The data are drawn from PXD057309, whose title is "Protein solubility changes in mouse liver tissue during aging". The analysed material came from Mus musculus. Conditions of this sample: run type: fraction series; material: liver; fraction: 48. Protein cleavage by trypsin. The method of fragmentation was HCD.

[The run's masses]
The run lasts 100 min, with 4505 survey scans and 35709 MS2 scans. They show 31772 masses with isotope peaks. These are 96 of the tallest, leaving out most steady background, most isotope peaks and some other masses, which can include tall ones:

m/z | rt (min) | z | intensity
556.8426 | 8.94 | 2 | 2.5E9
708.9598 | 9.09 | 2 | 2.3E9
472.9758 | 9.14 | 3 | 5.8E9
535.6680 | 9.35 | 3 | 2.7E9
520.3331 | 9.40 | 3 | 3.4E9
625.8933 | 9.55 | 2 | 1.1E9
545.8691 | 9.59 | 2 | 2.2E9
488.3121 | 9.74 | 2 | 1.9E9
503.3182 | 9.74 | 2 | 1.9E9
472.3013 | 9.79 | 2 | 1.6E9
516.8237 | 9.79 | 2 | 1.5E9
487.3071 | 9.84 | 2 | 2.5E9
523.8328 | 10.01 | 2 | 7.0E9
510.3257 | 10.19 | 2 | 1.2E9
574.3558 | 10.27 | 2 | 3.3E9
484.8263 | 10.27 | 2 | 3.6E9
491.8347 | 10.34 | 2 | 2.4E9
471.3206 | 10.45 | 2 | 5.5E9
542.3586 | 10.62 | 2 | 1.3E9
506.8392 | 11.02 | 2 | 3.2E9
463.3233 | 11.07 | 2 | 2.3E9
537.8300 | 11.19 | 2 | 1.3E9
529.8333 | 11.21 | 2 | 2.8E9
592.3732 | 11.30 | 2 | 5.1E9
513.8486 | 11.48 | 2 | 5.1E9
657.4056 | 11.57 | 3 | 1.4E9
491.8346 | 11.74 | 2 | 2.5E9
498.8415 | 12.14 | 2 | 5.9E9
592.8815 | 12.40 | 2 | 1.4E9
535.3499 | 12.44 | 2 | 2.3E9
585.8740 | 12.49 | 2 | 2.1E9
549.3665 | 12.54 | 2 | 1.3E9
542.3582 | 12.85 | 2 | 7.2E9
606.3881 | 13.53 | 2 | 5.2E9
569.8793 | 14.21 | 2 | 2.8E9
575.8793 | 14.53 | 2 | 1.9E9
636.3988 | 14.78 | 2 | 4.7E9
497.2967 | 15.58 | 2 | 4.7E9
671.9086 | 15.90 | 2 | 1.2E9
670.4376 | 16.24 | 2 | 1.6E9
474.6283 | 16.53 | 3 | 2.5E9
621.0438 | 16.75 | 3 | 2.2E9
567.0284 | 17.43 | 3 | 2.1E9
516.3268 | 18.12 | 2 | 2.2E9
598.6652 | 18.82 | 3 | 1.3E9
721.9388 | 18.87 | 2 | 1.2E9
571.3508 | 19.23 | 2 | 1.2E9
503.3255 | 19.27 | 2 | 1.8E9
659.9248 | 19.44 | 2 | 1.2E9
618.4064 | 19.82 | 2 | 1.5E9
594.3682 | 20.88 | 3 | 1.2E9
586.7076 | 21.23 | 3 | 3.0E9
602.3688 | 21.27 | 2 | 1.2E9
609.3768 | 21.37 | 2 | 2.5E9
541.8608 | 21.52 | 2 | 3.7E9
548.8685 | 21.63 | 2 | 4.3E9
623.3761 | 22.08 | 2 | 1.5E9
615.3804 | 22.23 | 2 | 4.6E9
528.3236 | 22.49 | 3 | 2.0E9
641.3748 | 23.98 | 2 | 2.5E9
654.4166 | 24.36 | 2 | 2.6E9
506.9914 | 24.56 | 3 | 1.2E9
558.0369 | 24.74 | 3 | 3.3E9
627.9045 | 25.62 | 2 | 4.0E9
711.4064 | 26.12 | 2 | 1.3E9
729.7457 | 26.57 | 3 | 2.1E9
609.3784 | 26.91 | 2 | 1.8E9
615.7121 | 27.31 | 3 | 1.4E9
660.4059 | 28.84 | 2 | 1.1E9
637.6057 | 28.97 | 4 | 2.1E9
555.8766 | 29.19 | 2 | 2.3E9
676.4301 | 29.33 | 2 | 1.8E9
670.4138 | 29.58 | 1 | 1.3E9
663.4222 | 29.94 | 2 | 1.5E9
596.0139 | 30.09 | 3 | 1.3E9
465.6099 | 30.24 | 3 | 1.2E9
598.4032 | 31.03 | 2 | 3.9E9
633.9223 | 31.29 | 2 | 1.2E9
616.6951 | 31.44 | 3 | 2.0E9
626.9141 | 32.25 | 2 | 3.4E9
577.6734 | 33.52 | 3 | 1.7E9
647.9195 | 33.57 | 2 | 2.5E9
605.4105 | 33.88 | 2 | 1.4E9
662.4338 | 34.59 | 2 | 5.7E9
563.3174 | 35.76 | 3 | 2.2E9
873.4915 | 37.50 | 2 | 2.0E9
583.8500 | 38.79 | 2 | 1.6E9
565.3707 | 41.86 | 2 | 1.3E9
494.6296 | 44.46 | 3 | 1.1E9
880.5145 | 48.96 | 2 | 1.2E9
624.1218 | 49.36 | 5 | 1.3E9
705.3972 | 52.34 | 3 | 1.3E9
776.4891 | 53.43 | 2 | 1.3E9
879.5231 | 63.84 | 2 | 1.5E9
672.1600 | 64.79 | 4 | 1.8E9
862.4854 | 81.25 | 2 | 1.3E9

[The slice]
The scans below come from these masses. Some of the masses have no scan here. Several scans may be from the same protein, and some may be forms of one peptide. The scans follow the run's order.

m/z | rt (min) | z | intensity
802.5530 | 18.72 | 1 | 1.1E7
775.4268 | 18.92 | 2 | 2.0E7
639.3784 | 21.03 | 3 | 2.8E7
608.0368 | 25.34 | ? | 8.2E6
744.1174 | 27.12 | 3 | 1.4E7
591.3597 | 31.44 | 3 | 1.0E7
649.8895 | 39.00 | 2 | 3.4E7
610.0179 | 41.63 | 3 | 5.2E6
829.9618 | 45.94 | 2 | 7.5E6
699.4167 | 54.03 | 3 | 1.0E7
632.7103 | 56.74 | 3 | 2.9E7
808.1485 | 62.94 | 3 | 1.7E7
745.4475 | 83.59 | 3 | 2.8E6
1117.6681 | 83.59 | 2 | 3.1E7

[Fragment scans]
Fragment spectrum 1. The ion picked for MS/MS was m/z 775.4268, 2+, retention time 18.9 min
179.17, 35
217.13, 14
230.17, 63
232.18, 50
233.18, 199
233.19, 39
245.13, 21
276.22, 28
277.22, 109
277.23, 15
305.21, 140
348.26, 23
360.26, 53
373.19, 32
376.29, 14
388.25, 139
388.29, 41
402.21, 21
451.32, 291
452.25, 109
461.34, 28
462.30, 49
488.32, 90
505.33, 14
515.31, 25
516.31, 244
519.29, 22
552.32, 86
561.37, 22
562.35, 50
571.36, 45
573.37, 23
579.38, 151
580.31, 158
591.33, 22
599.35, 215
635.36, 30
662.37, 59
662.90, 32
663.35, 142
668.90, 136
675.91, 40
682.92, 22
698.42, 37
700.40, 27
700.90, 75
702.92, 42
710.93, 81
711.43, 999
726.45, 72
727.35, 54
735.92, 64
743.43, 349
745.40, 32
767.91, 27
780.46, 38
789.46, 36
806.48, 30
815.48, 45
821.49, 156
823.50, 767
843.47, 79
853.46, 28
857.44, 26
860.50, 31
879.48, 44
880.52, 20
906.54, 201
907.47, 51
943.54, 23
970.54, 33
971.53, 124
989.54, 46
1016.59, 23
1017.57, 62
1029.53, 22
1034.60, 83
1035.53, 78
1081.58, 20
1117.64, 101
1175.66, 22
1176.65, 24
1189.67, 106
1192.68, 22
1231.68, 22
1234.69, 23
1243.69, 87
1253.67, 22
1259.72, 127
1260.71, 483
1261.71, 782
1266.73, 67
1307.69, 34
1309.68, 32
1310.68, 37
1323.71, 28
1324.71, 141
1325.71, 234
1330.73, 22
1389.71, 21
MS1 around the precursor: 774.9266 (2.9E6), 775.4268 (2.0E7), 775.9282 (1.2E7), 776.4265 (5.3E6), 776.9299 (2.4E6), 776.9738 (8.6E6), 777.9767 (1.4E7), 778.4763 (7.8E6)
Marked peaks:
mz,ion
451.32,y1 +K[TMTpro]
579.38,y2 +Q
726.45,y3 +F
823.50,y4 +P
970.54,y5 +M[Oxidation]
452.25,b1 +[TMTpro]-M[Oxidation]
580.31,b2 +Q
727.35,b3 +M[Oxidation]
561.37,y2-H2O
562.35,y2-NH3
806.48,y4-NH3
906.54,y5-CH4SO
1034.60,y6-CH4SO
1081.58,y6-NH3
516.31,b2-CH4SO
663.35,b3-CH4SO
907.47,b5-CH4SO
1035.53,b6-CH4SO
552.32,a2
743.43,prec-CH4SO²⁺
305.21,tag ion
Interpretation: [TMTpro]-M[Oxidation]QM[Oxidation]PFQK[TMTpro], 99%
Source protein: Galectin-9 (Lgals9, O08573)

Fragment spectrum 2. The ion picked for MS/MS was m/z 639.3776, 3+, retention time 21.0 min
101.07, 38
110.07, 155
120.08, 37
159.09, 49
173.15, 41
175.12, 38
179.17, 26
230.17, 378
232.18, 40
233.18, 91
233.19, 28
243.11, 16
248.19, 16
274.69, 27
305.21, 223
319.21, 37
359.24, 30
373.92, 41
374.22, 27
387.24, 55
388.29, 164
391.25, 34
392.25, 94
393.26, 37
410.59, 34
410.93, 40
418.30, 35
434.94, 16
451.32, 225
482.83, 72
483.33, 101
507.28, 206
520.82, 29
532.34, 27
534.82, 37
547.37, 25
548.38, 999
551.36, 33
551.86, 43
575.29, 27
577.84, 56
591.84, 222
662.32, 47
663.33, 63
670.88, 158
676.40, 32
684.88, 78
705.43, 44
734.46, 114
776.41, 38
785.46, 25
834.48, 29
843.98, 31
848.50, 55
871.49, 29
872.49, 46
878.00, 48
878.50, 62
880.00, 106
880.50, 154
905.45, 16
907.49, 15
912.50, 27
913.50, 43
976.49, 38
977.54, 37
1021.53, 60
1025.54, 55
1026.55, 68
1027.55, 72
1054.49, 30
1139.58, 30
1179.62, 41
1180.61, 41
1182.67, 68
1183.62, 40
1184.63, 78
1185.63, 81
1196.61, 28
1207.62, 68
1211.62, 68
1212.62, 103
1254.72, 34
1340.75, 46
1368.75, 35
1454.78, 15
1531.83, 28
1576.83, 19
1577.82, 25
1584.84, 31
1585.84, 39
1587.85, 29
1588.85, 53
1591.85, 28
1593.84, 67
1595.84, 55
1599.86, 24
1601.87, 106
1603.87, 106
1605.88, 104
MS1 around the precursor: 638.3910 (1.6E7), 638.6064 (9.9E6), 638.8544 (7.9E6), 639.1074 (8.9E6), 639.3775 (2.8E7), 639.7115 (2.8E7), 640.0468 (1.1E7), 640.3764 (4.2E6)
Marked peaks:
mz,ion
451.32,y1 +K[TMTpro]
548.38,y2 +P
274.69,y2²⁺
734.46,y3 +W
848.50,y4 +N
977.54,y5 +E
705.43,y6²⁺ +K[TMTpro]
392.25,b1 +[TMTpro]-S
507.28,b2 +D
534.82,b4²⁺ +K[TMTpro]E
1182.67,b5 +N
591.84,b5²⁺
1368.75,b6 +W
684.88,b6²⁺
1340.75,a6
676.40,int. K[TMTpro]EN
159.09,imm(W)
305.21,tag ion
Interpretation: [TMTpro]-SDK[TMTpro]ENWPK[TMTpro], 99%
Source protein: Antiviral innate immune response receptor RIG-I (Rigi, Q6Q899)

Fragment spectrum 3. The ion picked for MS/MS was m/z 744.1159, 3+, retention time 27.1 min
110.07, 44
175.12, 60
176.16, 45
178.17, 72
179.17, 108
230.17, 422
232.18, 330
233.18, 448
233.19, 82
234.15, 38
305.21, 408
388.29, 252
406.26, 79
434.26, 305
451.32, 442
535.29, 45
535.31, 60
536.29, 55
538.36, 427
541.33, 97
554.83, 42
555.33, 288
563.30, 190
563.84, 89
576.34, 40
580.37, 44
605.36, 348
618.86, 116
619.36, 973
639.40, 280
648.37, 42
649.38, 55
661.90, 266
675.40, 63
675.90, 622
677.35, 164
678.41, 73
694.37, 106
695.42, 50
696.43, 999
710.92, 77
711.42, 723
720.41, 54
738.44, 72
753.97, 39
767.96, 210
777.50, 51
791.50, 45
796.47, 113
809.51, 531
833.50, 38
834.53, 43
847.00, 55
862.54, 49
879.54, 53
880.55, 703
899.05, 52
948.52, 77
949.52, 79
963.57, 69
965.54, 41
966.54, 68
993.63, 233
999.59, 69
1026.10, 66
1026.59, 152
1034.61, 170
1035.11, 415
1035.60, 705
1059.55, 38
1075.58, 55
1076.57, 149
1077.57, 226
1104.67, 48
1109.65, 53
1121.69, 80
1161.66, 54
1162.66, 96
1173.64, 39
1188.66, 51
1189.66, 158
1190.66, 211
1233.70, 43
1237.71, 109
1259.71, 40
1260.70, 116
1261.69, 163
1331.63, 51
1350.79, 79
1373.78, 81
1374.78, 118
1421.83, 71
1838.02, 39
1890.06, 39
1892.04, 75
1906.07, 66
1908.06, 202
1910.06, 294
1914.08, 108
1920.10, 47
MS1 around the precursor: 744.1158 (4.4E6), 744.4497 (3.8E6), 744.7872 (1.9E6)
Marked peaks:
mz,ion
451.32,y1 +K[TMTpro]
538.36,y2 +S
639.40,y3 +T
696.43,y4 +G
809.51,y5 +L
880.55,y6 +A
993.63,y7 +I
1121.69,y8 +Q
777.50,y9²⁺ +K[TMTpro]
834.53,y10²⁺ +N
899.05,y11²⁺ +E
434.26,b1 +[TMTpro]-E
563.30,b2 +E
677.35,b3 +N
1109.65,b4 +K[TMTpro]
555.33,b4²⁺
1237.71,b5 +Q
619.36,b5²⁺
1350.79,b6 +I
675.90,b6²⁺
1421.83,b7 +A
711.42,b7²⁺
767.96,b8²⁺ +L
796.47,b9²⁺ +G
847.00,b10²⁺ +T
678.41,y4-H2O
791.50,y5-H2O
862.54,y6-H2O
1104.67,y8-NH3
406.26,a1
535.31,a2
738.44,prec-NH3³⁺
305.21,tag ion
Interpretation: [TMTpro]-EENK[TMTpro]QIALGTSK[TMTpro], 99%
Source protein: DNA topoisomerase 1 (Top1, Q04750)

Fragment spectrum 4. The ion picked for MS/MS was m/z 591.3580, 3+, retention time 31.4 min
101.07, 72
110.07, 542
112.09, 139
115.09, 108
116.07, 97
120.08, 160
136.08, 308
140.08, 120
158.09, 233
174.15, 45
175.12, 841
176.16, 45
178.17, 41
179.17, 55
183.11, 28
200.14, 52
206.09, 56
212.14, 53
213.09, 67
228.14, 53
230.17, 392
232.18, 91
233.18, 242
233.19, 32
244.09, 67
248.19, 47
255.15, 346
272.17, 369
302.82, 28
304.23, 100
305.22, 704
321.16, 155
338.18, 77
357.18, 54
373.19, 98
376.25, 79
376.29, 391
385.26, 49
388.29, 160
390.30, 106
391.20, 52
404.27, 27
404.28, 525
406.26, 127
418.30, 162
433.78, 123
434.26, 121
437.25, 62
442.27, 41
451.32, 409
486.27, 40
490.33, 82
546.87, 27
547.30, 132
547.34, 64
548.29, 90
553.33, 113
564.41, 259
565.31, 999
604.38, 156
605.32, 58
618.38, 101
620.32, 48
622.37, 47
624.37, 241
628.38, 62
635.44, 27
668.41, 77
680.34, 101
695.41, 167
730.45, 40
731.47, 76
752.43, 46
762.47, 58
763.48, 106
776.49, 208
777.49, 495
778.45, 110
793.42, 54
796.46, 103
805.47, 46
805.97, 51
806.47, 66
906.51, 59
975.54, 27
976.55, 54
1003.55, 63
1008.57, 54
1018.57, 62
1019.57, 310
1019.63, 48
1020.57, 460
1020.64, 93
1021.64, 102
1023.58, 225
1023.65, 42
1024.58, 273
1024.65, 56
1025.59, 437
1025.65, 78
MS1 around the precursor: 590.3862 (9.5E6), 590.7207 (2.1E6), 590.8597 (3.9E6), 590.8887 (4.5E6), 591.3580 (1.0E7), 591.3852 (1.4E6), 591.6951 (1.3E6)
Marked peaks:
mz,ion
175.12,y1 +R
338.18,y2 +Y
437.25,y3 +V
565.31,y4 +Q
680.34,y5 +D
793.42,y6 +I
906.51,y7 +I
434.26,b1 +[TMTpro]-E
433.78,b2²⁺ +K[TMTpro]
490.33,b3²⁺ +I
546.87,b4²⁺ +I
604.38,b5²⁺ +D
668.41,b6²⁺ +Q
158.09,y1-NH3
321.16,y2-NH3
547.30,y4-H2O
548.29,y4-NH3
406.26,a1
357.18,int. IDQ
391.20,int. QVY
101.07,imm(Q)
112.09,imm(R-NH3)
136.08,imm(Y)
305.22,tag ion
Interpretation: [TMTpro]-EK[TMTpro]IIDQVYR, 99%
Source protein: Plexin-B2 (Plxnb2, B2RXS4)

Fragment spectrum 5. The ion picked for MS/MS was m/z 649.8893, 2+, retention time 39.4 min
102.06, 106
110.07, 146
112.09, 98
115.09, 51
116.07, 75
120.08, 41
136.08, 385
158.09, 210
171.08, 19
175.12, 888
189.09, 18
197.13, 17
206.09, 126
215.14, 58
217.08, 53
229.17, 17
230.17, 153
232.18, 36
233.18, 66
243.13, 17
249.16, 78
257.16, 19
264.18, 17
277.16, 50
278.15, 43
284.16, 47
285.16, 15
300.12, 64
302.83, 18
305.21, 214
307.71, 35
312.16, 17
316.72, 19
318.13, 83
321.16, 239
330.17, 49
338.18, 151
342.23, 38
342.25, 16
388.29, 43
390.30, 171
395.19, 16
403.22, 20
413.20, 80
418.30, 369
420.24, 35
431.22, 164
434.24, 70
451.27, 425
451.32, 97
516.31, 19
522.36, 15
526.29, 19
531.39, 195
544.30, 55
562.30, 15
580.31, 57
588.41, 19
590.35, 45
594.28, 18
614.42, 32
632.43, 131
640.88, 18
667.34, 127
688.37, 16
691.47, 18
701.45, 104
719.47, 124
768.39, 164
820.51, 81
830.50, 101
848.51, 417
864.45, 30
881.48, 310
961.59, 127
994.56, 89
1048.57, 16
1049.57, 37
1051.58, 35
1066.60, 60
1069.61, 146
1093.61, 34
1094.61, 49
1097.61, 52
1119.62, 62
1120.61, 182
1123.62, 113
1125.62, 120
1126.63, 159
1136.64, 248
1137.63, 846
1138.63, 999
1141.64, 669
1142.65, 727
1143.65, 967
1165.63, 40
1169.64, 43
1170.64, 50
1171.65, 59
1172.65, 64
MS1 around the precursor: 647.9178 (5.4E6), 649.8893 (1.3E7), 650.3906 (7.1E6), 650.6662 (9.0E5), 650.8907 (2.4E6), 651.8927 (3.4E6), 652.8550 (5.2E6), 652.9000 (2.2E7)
Marked peaks:
mz,ion
175.12,y1 +R
338.18,y2 +Y
451.27,y3 +L
580.31,y4 +E
667.34,y5 +S
768.39,y6 +T
881.48,y7 +I
418.30,b1 +[TMTpro]-I
531.39,b2 +I
632.43,b3 +T
719.47,b4 +S
848.51,b5 +E
961.59,b6 +L
158.09,y1-NH3
321.16,y2-NH3
434.24,y3-NH3
562.30,y4-H2O
864.45,y7-NH3
614.42,b3-H2O
701.45,b4-H2O
830.50,b5-H2O
390.30,a1
691.47,a4
820.51,a5
640.88,prec-H2O²⁺
300.12,int. TSE-H2O
312.16,int. SEL-H2O
318.13,int. TSE
330.17,int. SEL
431.22,int. ITSE
102.06,imm(E)
112.09,imm(R-NH3)
136.08,imm(Y)
305.21,tag ion
Interpretation: [TMTpro]-IITSELYR, 99%
Source protein: Translation initiation factor eIF2B subunit epsilon (Eif2b5, Q8CHW4)

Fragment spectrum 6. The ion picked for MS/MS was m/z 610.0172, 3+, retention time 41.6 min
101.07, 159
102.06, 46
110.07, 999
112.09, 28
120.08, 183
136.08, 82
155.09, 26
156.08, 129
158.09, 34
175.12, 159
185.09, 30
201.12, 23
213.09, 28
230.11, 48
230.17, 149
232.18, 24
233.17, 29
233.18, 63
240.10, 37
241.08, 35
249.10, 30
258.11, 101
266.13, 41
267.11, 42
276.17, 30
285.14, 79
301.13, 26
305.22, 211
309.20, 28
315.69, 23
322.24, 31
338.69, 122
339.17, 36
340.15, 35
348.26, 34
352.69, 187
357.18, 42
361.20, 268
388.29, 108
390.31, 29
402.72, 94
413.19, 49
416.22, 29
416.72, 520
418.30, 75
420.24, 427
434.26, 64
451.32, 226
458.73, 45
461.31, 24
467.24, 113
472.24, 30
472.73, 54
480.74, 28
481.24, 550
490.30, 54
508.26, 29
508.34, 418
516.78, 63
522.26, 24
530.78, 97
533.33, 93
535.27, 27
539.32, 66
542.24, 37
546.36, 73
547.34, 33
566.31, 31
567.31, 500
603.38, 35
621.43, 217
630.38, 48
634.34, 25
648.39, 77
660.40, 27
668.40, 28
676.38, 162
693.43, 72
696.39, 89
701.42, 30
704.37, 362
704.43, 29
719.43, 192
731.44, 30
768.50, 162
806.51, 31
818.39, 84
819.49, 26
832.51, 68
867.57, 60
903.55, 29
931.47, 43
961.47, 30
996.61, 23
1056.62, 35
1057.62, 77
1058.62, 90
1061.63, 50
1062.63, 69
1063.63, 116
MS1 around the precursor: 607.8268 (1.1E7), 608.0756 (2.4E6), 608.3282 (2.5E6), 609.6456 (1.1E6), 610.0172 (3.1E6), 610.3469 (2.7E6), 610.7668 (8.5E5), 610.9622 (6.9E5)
Marked peaks:
mz,ion
451.32,y1 +K[TMTpro]
508.34,y2 +G
621.43,y3 +L
768.50,y4 +F
867.57,y5 +V
996.61,y6 +E
420.24,b1 +[TMTpro]-D
567.31,b2 +F
704.37,b3 +H
352.69,b3²⁺
416.72,b4²⁺ +Q
961.47,b5 +E
481.24,b5²⁺
530.78,b6²⁺ +V
490.30,y6-NH3²⁺
696.39,y9-NH3²⁺
472.24,b5-H2O²⁺
472.73,b5-NH3²⁺
522.26,b6-NH3²⁺
539.32,a2
676.38,a3
230.11,int. QE-CO
240.10,int. QE-H2O
258.11,int. QE
266.13,int. HQ
285.14,int. FH
339.17,int. QEV-H2O
357.18,int. QEV
413.19,int. FHQ
542.24,int. FHQE
101.07,imm(Q)
102.06,imm(E)
110.07,imm(H)
120.08,imm(F)
305.22,tag ion
Interpretation: [TMTpro]-DFHQEVFLGK[TMTpro], 99%
Source protein: 45 kDa calcium-binding protein (Sdf4, Q61112)

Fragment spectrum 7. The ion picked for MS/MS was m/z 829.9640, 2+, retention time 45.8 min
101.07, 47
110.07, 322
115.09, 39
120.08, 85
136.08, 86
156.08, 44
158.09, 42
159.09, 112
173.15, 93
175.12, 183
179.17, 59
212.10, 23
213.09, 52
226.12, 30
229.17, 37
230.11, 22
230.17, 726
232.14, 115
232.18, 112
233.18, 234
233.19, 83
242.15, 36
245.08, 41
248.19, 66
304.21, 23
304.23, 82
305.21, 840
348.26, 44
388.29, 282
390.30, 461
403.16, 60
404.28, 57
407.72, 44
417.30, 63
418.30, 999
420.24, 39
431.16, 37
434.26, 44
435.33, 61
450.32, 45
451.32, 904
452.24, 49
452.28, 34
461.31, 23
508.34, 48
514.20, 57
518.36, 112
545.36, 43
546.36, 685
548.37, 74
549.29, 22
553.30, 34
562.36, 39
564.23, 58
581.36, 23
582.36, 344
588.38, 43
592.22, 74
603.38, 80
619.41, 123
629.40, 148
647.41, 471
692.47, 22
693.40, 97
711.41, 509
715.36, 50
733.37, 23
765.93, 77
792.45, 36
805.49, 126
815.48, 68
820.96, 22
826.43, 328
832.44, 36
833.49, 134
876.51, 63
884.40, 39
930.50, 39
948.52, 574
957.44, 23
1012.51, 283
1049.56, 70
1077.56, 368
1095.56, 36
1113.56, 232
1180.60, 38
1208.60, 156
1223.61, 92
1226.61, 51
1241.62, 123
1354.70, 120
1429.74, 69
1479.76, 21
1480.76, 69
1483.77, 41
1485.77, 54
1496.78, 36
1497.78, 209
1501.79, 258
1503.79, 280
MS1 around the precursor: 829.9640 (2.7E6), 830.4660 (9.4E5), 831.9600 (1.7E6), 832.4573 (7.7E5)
Marked peaks:
mz,ion
451.32,y1 +K[TMTpro]
582.36,y2 +M
711.41,y3 +E
826.43,y4 +D
1012.51,y5 +W
1113.56,y6 +T
1241.62,y7 +Q
418.30,b1 +[TMTpro]-L
546.36,b2 +Q
647.41,b3 +T
833.49,b4 +W
948.52,b5 +D
1077.56,b6 +E
1208.60,b7 +M
693.40,y3-H2O
1095.56,y6-H2O
1223.61,y7-H2O
629.40,b3-H2O
815.48,b4-H2O
930.50,b5-H2O
390.30,a1
518.36,a2
619.41,a3
805.49,a4
1049.56,a6
1180.60,a7
820.96,prec-H2O²⁺
212.10,int. QT-H2O
230.11,int. QT
245.08,int. DE
403.16,int. TWD
431.16,int. WDE
101.07,imm(Q)
159.09,imm(W)
305.21,tag ion
Interpretation: [TMTpro]-LQTWDEMK[TMTpro], 99%
Source protein: Antiviral innate immune response receptor RIG-I (Rigi, Q6Q899)

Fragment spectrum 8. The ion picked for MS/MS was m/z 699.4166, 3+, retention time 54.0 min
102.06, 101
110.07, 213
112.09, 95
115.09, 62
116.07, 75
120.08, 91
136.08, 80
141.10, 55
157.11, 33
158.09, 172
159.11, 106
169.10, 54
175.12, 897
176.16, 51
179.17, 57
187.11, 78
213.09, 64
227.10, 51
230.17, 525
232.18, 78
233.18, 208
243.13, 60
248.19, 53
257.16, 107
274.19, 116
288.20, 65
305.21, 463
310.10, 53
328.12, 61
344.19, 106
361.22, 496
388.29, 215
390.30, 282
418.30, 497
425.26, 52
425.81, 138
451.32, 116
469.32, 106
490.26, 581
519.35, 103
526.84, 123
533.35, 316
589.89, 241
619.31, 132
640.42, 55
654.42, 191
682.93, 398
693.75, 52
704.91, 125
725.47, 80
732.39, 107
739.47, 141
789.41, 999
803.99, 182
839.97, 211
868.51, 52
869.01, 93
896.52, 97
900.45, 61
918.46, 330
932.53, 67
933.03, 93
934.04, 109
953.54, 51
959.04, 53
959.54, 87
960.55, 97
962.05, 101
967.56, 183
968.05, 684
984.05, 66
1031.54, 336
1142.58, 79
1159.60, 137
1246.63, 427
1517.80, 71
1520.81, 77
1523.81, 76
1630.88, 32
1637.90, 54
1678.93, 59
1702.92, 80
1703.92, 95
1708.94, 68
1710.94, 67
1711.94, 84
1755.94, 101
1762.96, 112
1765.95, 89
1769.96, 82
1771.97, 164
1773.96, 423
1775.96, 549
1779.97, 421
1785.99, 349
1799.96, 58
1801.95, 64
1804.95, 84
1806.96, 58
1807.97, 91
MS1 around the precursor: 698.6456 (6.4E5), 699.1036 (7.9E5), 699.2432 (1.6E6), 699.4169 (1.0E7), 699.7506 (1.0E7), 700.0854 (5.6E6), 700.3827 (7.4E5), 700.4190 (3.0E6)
Marked peaks:
mz,ion
175.12,y1 +R
274.19,y2 +V
361.22,y3 +S
490.26,y4 +E
619.31,y5 +E
732.39,y6 +L
789.41,y7 +G
918.46,y8 +E
1031.54,y9 +L
1159.60,y10 +Q
1246.63,y11 +S
1678.93,y12 +K[TMTpro]
839.97,y12²⁺
418.30,b1 +[TMTpro]-I
425.81,b2²⁺ +K[TMTpro]
469.32,b3²⁺ +S
533.35,b4²⁺ +Q
589.89,b5²⁺ +L
654.42,b6²⁺ +E
682.93,b7²⁺ +G
739.47,b8²⁺ +L
803.99,b9²⁺ +E
868.51,b10²⁺ +E
157.11,y1-H2O
158.09,y1-NH3
257.16,y2-NH3
344.19,y3-NH3
900.45,y8-H2O
1142.58,y10-NH3
390.30,a1
159.11,int. SV-CO
169.10,int. SV-H2O
187.11,int. SV
243.13,int. LE
102.06,imm(E)
112.09,imm(R-NH3)
305.21,tag ion
869.01,b10²⁺ iso1
Interpretation: [TMTpro]-IK[TMTpro]SQLEGLEESVR, 99%
Source protein: Plexin-B2 (Plxnb2, B2RXS4)

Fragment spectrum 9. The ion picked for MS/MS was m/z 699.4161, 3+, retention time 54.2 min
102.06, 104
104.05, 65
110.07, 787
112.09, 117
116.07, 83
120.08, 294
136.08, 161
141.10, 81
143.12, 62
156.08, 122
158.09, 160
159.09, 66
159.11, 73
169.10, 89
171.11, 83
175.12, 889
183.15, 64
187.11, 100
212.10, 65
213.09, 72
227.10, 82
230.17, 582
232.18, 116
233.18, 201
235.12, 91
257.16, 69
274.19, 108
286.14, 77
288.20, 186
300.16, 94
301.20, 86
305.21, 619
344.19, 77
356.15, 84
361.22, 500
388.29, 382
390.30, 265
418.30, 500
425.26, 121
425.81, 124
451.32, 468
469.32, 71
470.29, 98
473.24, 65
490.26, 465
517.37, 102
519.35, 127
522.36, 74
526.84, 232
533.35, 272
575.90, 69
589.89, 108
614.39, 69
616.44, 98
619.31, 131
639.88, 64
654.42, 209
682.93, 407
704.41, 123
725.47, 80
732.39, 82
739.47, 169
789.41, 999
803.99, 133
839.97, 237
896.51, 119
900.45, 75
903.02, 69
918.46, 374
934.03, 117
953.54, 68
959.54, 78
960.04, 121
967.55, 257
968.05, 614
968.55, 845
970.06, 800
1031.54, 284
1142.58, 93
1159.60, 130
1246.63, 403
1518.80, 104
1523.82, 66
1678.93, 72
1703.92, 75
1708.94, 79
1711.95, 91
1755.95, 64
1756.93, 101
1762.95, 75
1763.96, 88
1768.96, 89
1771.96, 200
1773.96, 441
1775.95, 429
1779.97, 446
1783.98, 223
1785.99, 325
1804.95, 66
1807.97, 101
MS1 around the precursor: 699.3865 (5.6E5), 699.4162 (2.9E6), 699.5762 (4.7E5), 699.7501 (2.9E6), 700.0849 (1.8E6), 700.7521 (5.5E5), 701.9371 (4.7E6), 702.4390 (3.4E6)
The same precursor as scan 8 and at about the same time. The peaks in common include that scan's y6, y7, y8, y9, y10, y11, y12 and y12²⁺.
Marked peaks:
mz,ion
175.12,y1 +R
274.19,y2 +V
361.22,y3 +S
490.26,y4 +E
619.31,y5 +E
732.39,y6 +L
789.41,y7 +G
918.46,y8 +E
1031.54,y9 +L
1159.60,y10 +Q
1246.63,y11 +S
1678.93,y12 +K[TMTpro]
839.97,y12²⁺
418.30,b1 +[TMTpro]-I
425.81,b2²⁺ +K[TMTpro]
469.32,b3²⁺ +S
533.35,b4²⁺ +Q
589.89,b5²⁺ +L
654.42,b6²⁺ +E
682.93,b7²⁺ +G
739.47,b8²⁺ +L
803.99,b9²⁺ +E
158.09,y1-NH3
257.16,y2-NH3
344.19,y3-NH3
473.24,y4-NH3
900.45,y8-H2O
1142.58,y10-NH3
903.02,b11-H2O²⁺
390.30,a1
300.16,int. LEG
102.06,imm(E)
112.09,imm(R-NH3)
305.21,tag ion
Interpretation: [TMTpro]-IK[TMTpro]SQLEGLEESVR, 99%
Source protein: Plexin-B2 (Plxnb2, B2RXS4)

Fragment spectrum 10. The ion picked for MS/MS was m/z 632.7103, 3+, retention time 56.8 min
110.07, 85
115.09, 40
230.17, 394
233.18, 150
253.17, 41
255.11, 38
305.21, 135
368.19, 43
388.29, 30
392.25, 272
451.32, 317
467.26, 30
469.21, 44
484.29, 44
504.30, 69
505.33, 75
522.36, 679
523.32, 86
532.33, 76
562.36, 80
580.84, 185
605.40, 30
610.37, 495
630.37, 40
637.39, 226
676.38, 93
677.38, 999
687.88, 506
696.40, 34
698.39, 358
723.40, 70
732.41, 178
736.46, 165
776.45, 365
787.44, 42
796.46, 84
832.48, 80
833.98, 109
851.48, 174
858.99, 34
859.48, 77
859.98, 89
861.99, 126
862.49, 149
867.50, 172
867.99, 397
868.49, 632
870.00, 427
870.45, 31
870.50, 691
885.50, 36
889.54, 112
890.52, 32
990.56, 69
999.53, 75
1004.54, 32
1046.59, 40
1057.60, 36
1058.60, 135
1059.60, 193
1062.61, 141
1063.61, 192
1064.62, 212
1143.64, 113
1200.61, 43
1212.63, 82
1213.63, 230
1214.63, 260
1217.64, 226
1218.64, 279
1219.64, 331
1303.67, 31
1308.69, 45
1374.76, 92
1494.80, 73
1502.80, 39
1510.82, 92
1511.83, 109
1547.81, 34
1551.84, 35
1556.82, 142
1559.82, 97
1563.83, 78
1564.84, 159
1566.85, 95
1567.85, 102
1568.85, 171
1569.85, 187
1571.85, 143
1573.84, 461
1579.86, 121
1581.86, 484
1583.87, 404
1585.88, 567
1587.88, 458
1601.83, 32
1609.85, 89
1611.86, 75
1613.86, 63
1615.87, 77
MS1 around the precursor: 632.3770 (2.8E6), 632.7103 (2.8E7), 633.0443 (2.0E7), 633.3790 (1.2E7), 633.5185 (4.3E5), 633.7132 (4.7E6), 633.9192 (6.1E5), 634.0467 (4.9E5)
Marked peaks:
mz,ion
451.32,y1 +K[TMTpro]
522.36,y2 +A
637.39,y3 +D
736.46,y4 +V
851.48,y5 +D
504.30,y6²⁺ +R
610.37,y8²⁺ +VL
696.40,y10²⁺ +GD
392.25,b1 +[TMTpro]-S
505.33,b2 +L
562.36,b3 +G
677.38,b4 +D
776.45,b5 +V
889.54,b6 +L
523.32,b7²⁺ +R
580.84,b8²⁺ +D
630.37,b9²⁺ +V
1374.76,b10 +D
687.88,b10²⁺
723.40,b11²⁺ +A
253.17,y2-NH3²⁺
990.56,y6-NH3
1143.64,b8-NH3
484.29,int. DVLR
305.21,tag ion
Interpretation: [TMTpro]-SLGDVLRDVDAK[TMTpro], 99%
Source protein: Translation initiation factor eIF2B subunit epsilon (Eif2b5, Q8CHW4)

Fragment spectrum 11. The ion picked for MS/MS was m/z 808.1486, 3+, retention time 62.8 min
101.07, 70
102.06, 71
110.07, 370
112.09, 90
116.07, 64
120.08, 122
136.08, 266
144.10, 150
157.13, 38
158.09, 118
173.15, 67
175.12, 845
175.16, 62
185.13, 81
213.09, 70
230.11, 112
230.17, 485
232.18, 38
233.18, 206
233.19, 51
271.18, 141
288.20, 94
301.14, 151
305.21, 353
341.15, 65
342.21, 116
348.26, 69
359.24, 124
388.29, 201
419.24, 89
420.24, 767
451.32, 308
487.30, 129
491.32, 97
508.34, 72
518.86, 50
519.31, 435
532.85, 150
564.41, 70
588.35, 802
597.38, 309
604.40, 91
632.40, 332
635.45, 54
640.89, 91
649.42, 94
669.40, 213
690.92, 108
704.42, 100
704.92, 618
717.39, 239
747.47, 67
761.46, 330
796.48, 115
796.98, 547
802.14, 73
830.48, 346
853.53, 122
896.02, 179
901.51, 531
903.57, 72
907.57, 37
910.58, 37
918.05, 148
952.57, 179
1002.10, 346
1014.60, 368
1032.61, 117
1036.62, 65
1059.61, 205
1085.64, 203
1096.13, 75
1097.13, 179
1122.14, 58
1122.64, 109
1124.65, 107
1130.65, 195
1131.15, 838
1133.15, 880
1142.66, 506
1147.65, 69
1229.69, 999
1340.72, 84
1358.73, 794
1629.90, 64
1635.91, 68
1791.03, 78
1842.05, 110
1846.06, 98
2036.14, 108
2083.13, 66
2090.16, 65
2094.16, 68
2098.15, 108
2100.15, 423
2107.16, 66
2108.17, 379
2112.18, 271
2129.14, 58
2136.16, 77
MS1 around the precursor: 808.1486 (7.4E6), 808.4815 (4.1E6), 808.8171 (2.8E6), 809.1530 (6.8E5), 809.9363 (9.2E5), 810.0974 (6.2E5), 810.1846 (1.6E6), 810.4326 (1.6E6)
Marked peaks:
mz,ion
175.12,y1 +R
288.20,y2 +L
359.24,y3 +A
487.30,y4 +Q
588.35,y5 +T
717.39,y6 +E
830.48,y7 +L
901.51,y8 +A
1014.60,y9 +L
1085.64,y10 +A
1142.66,y11 +G
1229.69,y12 +S
1358.73,y13 +E
1791.03,y14 +K[TMTpro]
896.02,y14²⁺
952.57,y15²⁺ +L
1002.10,y16²⁺ +V
420.24,b1 +[TMTpro]-D
519.31,b2 +V
632.40,b3 +L
532.85,b4²⁺ +K[TMTpro]
597.38,b5²⁺ +E
640.89,b6²⁺ +S
669.40,b7²⁺ +G
704.92,b8²⁺ +A
761.46,b9²⁺ +L
796.98,b10²⁺ +A
853.53,b11²⁺ +L
918.05,b12²⁺ +E
1032.61,b14²⁺ +TQ
158.09,y1-NH3
271.18,y2-NH3
342.21,y3-NH3
1340.72,y13-H2O
1059.61,b15-NH3²⁺
491.32,a2
604.40,a3
802.14,prec-H2O³⁺
157.13,int. AL-CO
185.13,int. AL
230.11,int. TQ
101.07,imm(Q)
102.06,imm(E)
112.09,imm(R-NH3)
305.21,tag ion
Interpretation: [TMTpro]-DVLK[TMTpro]ESGALALETQALR, 99%
Source protein: C-type lectin domain family 4 member F (Clec4f, P70194)

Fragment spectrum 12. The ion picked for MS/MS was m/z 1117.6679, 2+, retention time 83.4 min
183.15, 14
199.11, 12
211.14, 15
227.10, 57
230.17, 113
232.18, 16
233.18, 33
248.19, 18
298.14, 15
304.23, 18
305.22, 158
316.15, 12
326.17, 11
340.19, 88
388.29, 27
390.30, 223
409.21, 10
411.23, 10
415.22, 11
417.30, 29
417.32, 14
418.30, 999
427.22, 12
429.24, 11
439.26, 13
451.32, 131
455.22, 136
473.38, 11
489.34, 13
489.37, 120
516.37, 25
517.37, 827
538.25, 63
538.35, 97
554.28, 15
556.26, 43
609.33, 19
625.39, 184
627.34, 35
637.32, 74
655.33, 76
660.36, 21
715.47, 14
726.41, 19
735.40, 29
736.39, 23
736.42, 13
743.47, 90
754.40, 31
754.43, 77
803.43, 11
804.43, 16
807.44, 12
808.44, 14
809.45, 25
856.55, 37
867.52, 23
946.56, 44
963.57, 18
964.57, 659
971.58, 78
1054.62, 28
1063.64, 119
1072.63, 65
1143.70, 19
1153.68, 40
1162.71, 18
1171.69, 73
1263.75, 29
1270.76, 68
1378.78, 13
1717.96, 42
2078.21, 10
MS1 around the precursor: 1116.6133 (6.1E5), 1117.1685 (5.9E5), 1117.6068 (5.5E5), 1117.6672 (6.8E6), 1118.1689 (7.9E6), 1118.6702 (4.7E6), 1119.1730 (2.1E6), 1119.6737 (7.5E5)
Marked peaks:
mz,ion
451.32,y1 +K[TMTpro]
538.35,y2 +S
625.39,y3 +S
754.43,y4 +E
867.52,y5 +L
964.57,y6 +P
1063.64,y7 +V
1162.71,y8 +V
1263.75,y9 +T
1378.78,y10 +D
1717.96,y13 +PEL
418.30,b1 +[TMTpro]-L
517.37,b2 +V
743.47,b4 +PE
856.55,b5 +L
971.58,b6 +D
1072.63,b7 +T
1171.69,b8 +V
1270.76,b9 +V
736.42,y4-H2O
946.56,y6-H2O
1054.62,b7-H2O
1153.68,b8-H2O
390.30,a1
489.37,a2
715.47,a4
1143.70,a8
183.15,int. PL-CO
199.11,int. PE-CO
211.14,int. PL
227.10,int. PE
298.14,int. DTV-H2O
316.15,int. DTV
326.17,int. VPE
340.19,int. PEL
415.22,int. DTVV
427.22,int. PLES
429.24,int. LDTV
439.26,int. VPEL
455.22,int. PELD
556.26,int. PELDT
655.33,int. PELDTV
305.22,tag ion
Interpretation: [TMTpro]-LVPELDTVVPLESSK[TMTpro], 99%
Source protein: Propionyl-CoA carboxylase beta chain, mitochondrial (Pccb, Q99MN9)

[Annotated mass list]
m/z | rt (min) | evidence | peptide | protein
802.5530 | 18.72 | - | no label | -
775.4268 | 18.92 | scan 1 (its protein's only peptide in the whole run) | [TMTpro]-M[Oxidation]QM[Oxidation]PFQK[TMTpro] | Lgals9 (rests on one peptide)
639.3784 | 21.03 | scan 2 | [TMTpro]-SDK[TMTpro]ENWPK[TMTpro] | Rigi
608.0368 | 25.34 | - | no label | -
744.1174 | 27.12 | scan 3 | [TMTpro]-EENK[TMTpro]QIALGTSK[TMTpro] | Top1
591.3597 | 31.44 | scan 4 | [TMTpro]-EK[TMTpro]IIDQVYR | Plxnb2
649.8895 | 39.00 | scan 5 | [TMTpro]-IITSELYR | Eif2b5
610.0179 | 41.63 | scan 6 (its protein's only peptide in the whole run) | [TMTpro]-DFHQEVFLGK[TMTpro] | Sdf4 (rests on one peptide)
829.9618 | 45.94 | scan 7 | [TMTpro]-LQTWDEMK[TMTpro] | Rigi
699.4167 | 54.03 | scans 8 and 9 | [TMTpro]-IK[TMTpro]SQLEGLEESVR | Plxnb2
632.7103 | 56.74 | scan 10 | [TMTpro]-SLGDVLRDVDAK[TMTpro] | Eif2b5
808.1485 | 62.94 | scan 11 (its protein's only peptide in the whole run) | [TMTpro]-DVLK[TMTpro]ESGALALETQALR | Clec4f (rests on one peptide)
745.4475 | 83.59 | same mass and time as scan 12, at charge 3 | [TMTpro]-LVPELDTVVPLESSK[TMTpro] | Pccb
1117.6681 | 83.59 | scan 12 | [TMTpro]-LVPELDTVVPLESSK[TMTpro] | Pccb

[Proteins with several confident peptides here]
- Scans 2 and 7: 2 peptides of Antiviral innate immune response receptor RIG-I (Rigi, Q6Q899). These scans cover residues 162-169 and 769-776 of its 926 residues.
- Scans 4, 8 and 9: 2 peptides of Plexin-B2 (Plxnb2, B2RXS4). These scans cover residues 1238-1250 and 1496-1504 of its 1842 residues.
- Scans 5 and 10: 2 peptides of Translation initiation factor eIF2B subunit epsilon (Eif2b5, Q8CHW4). These scans cover residues 118-137 of its 717 residues.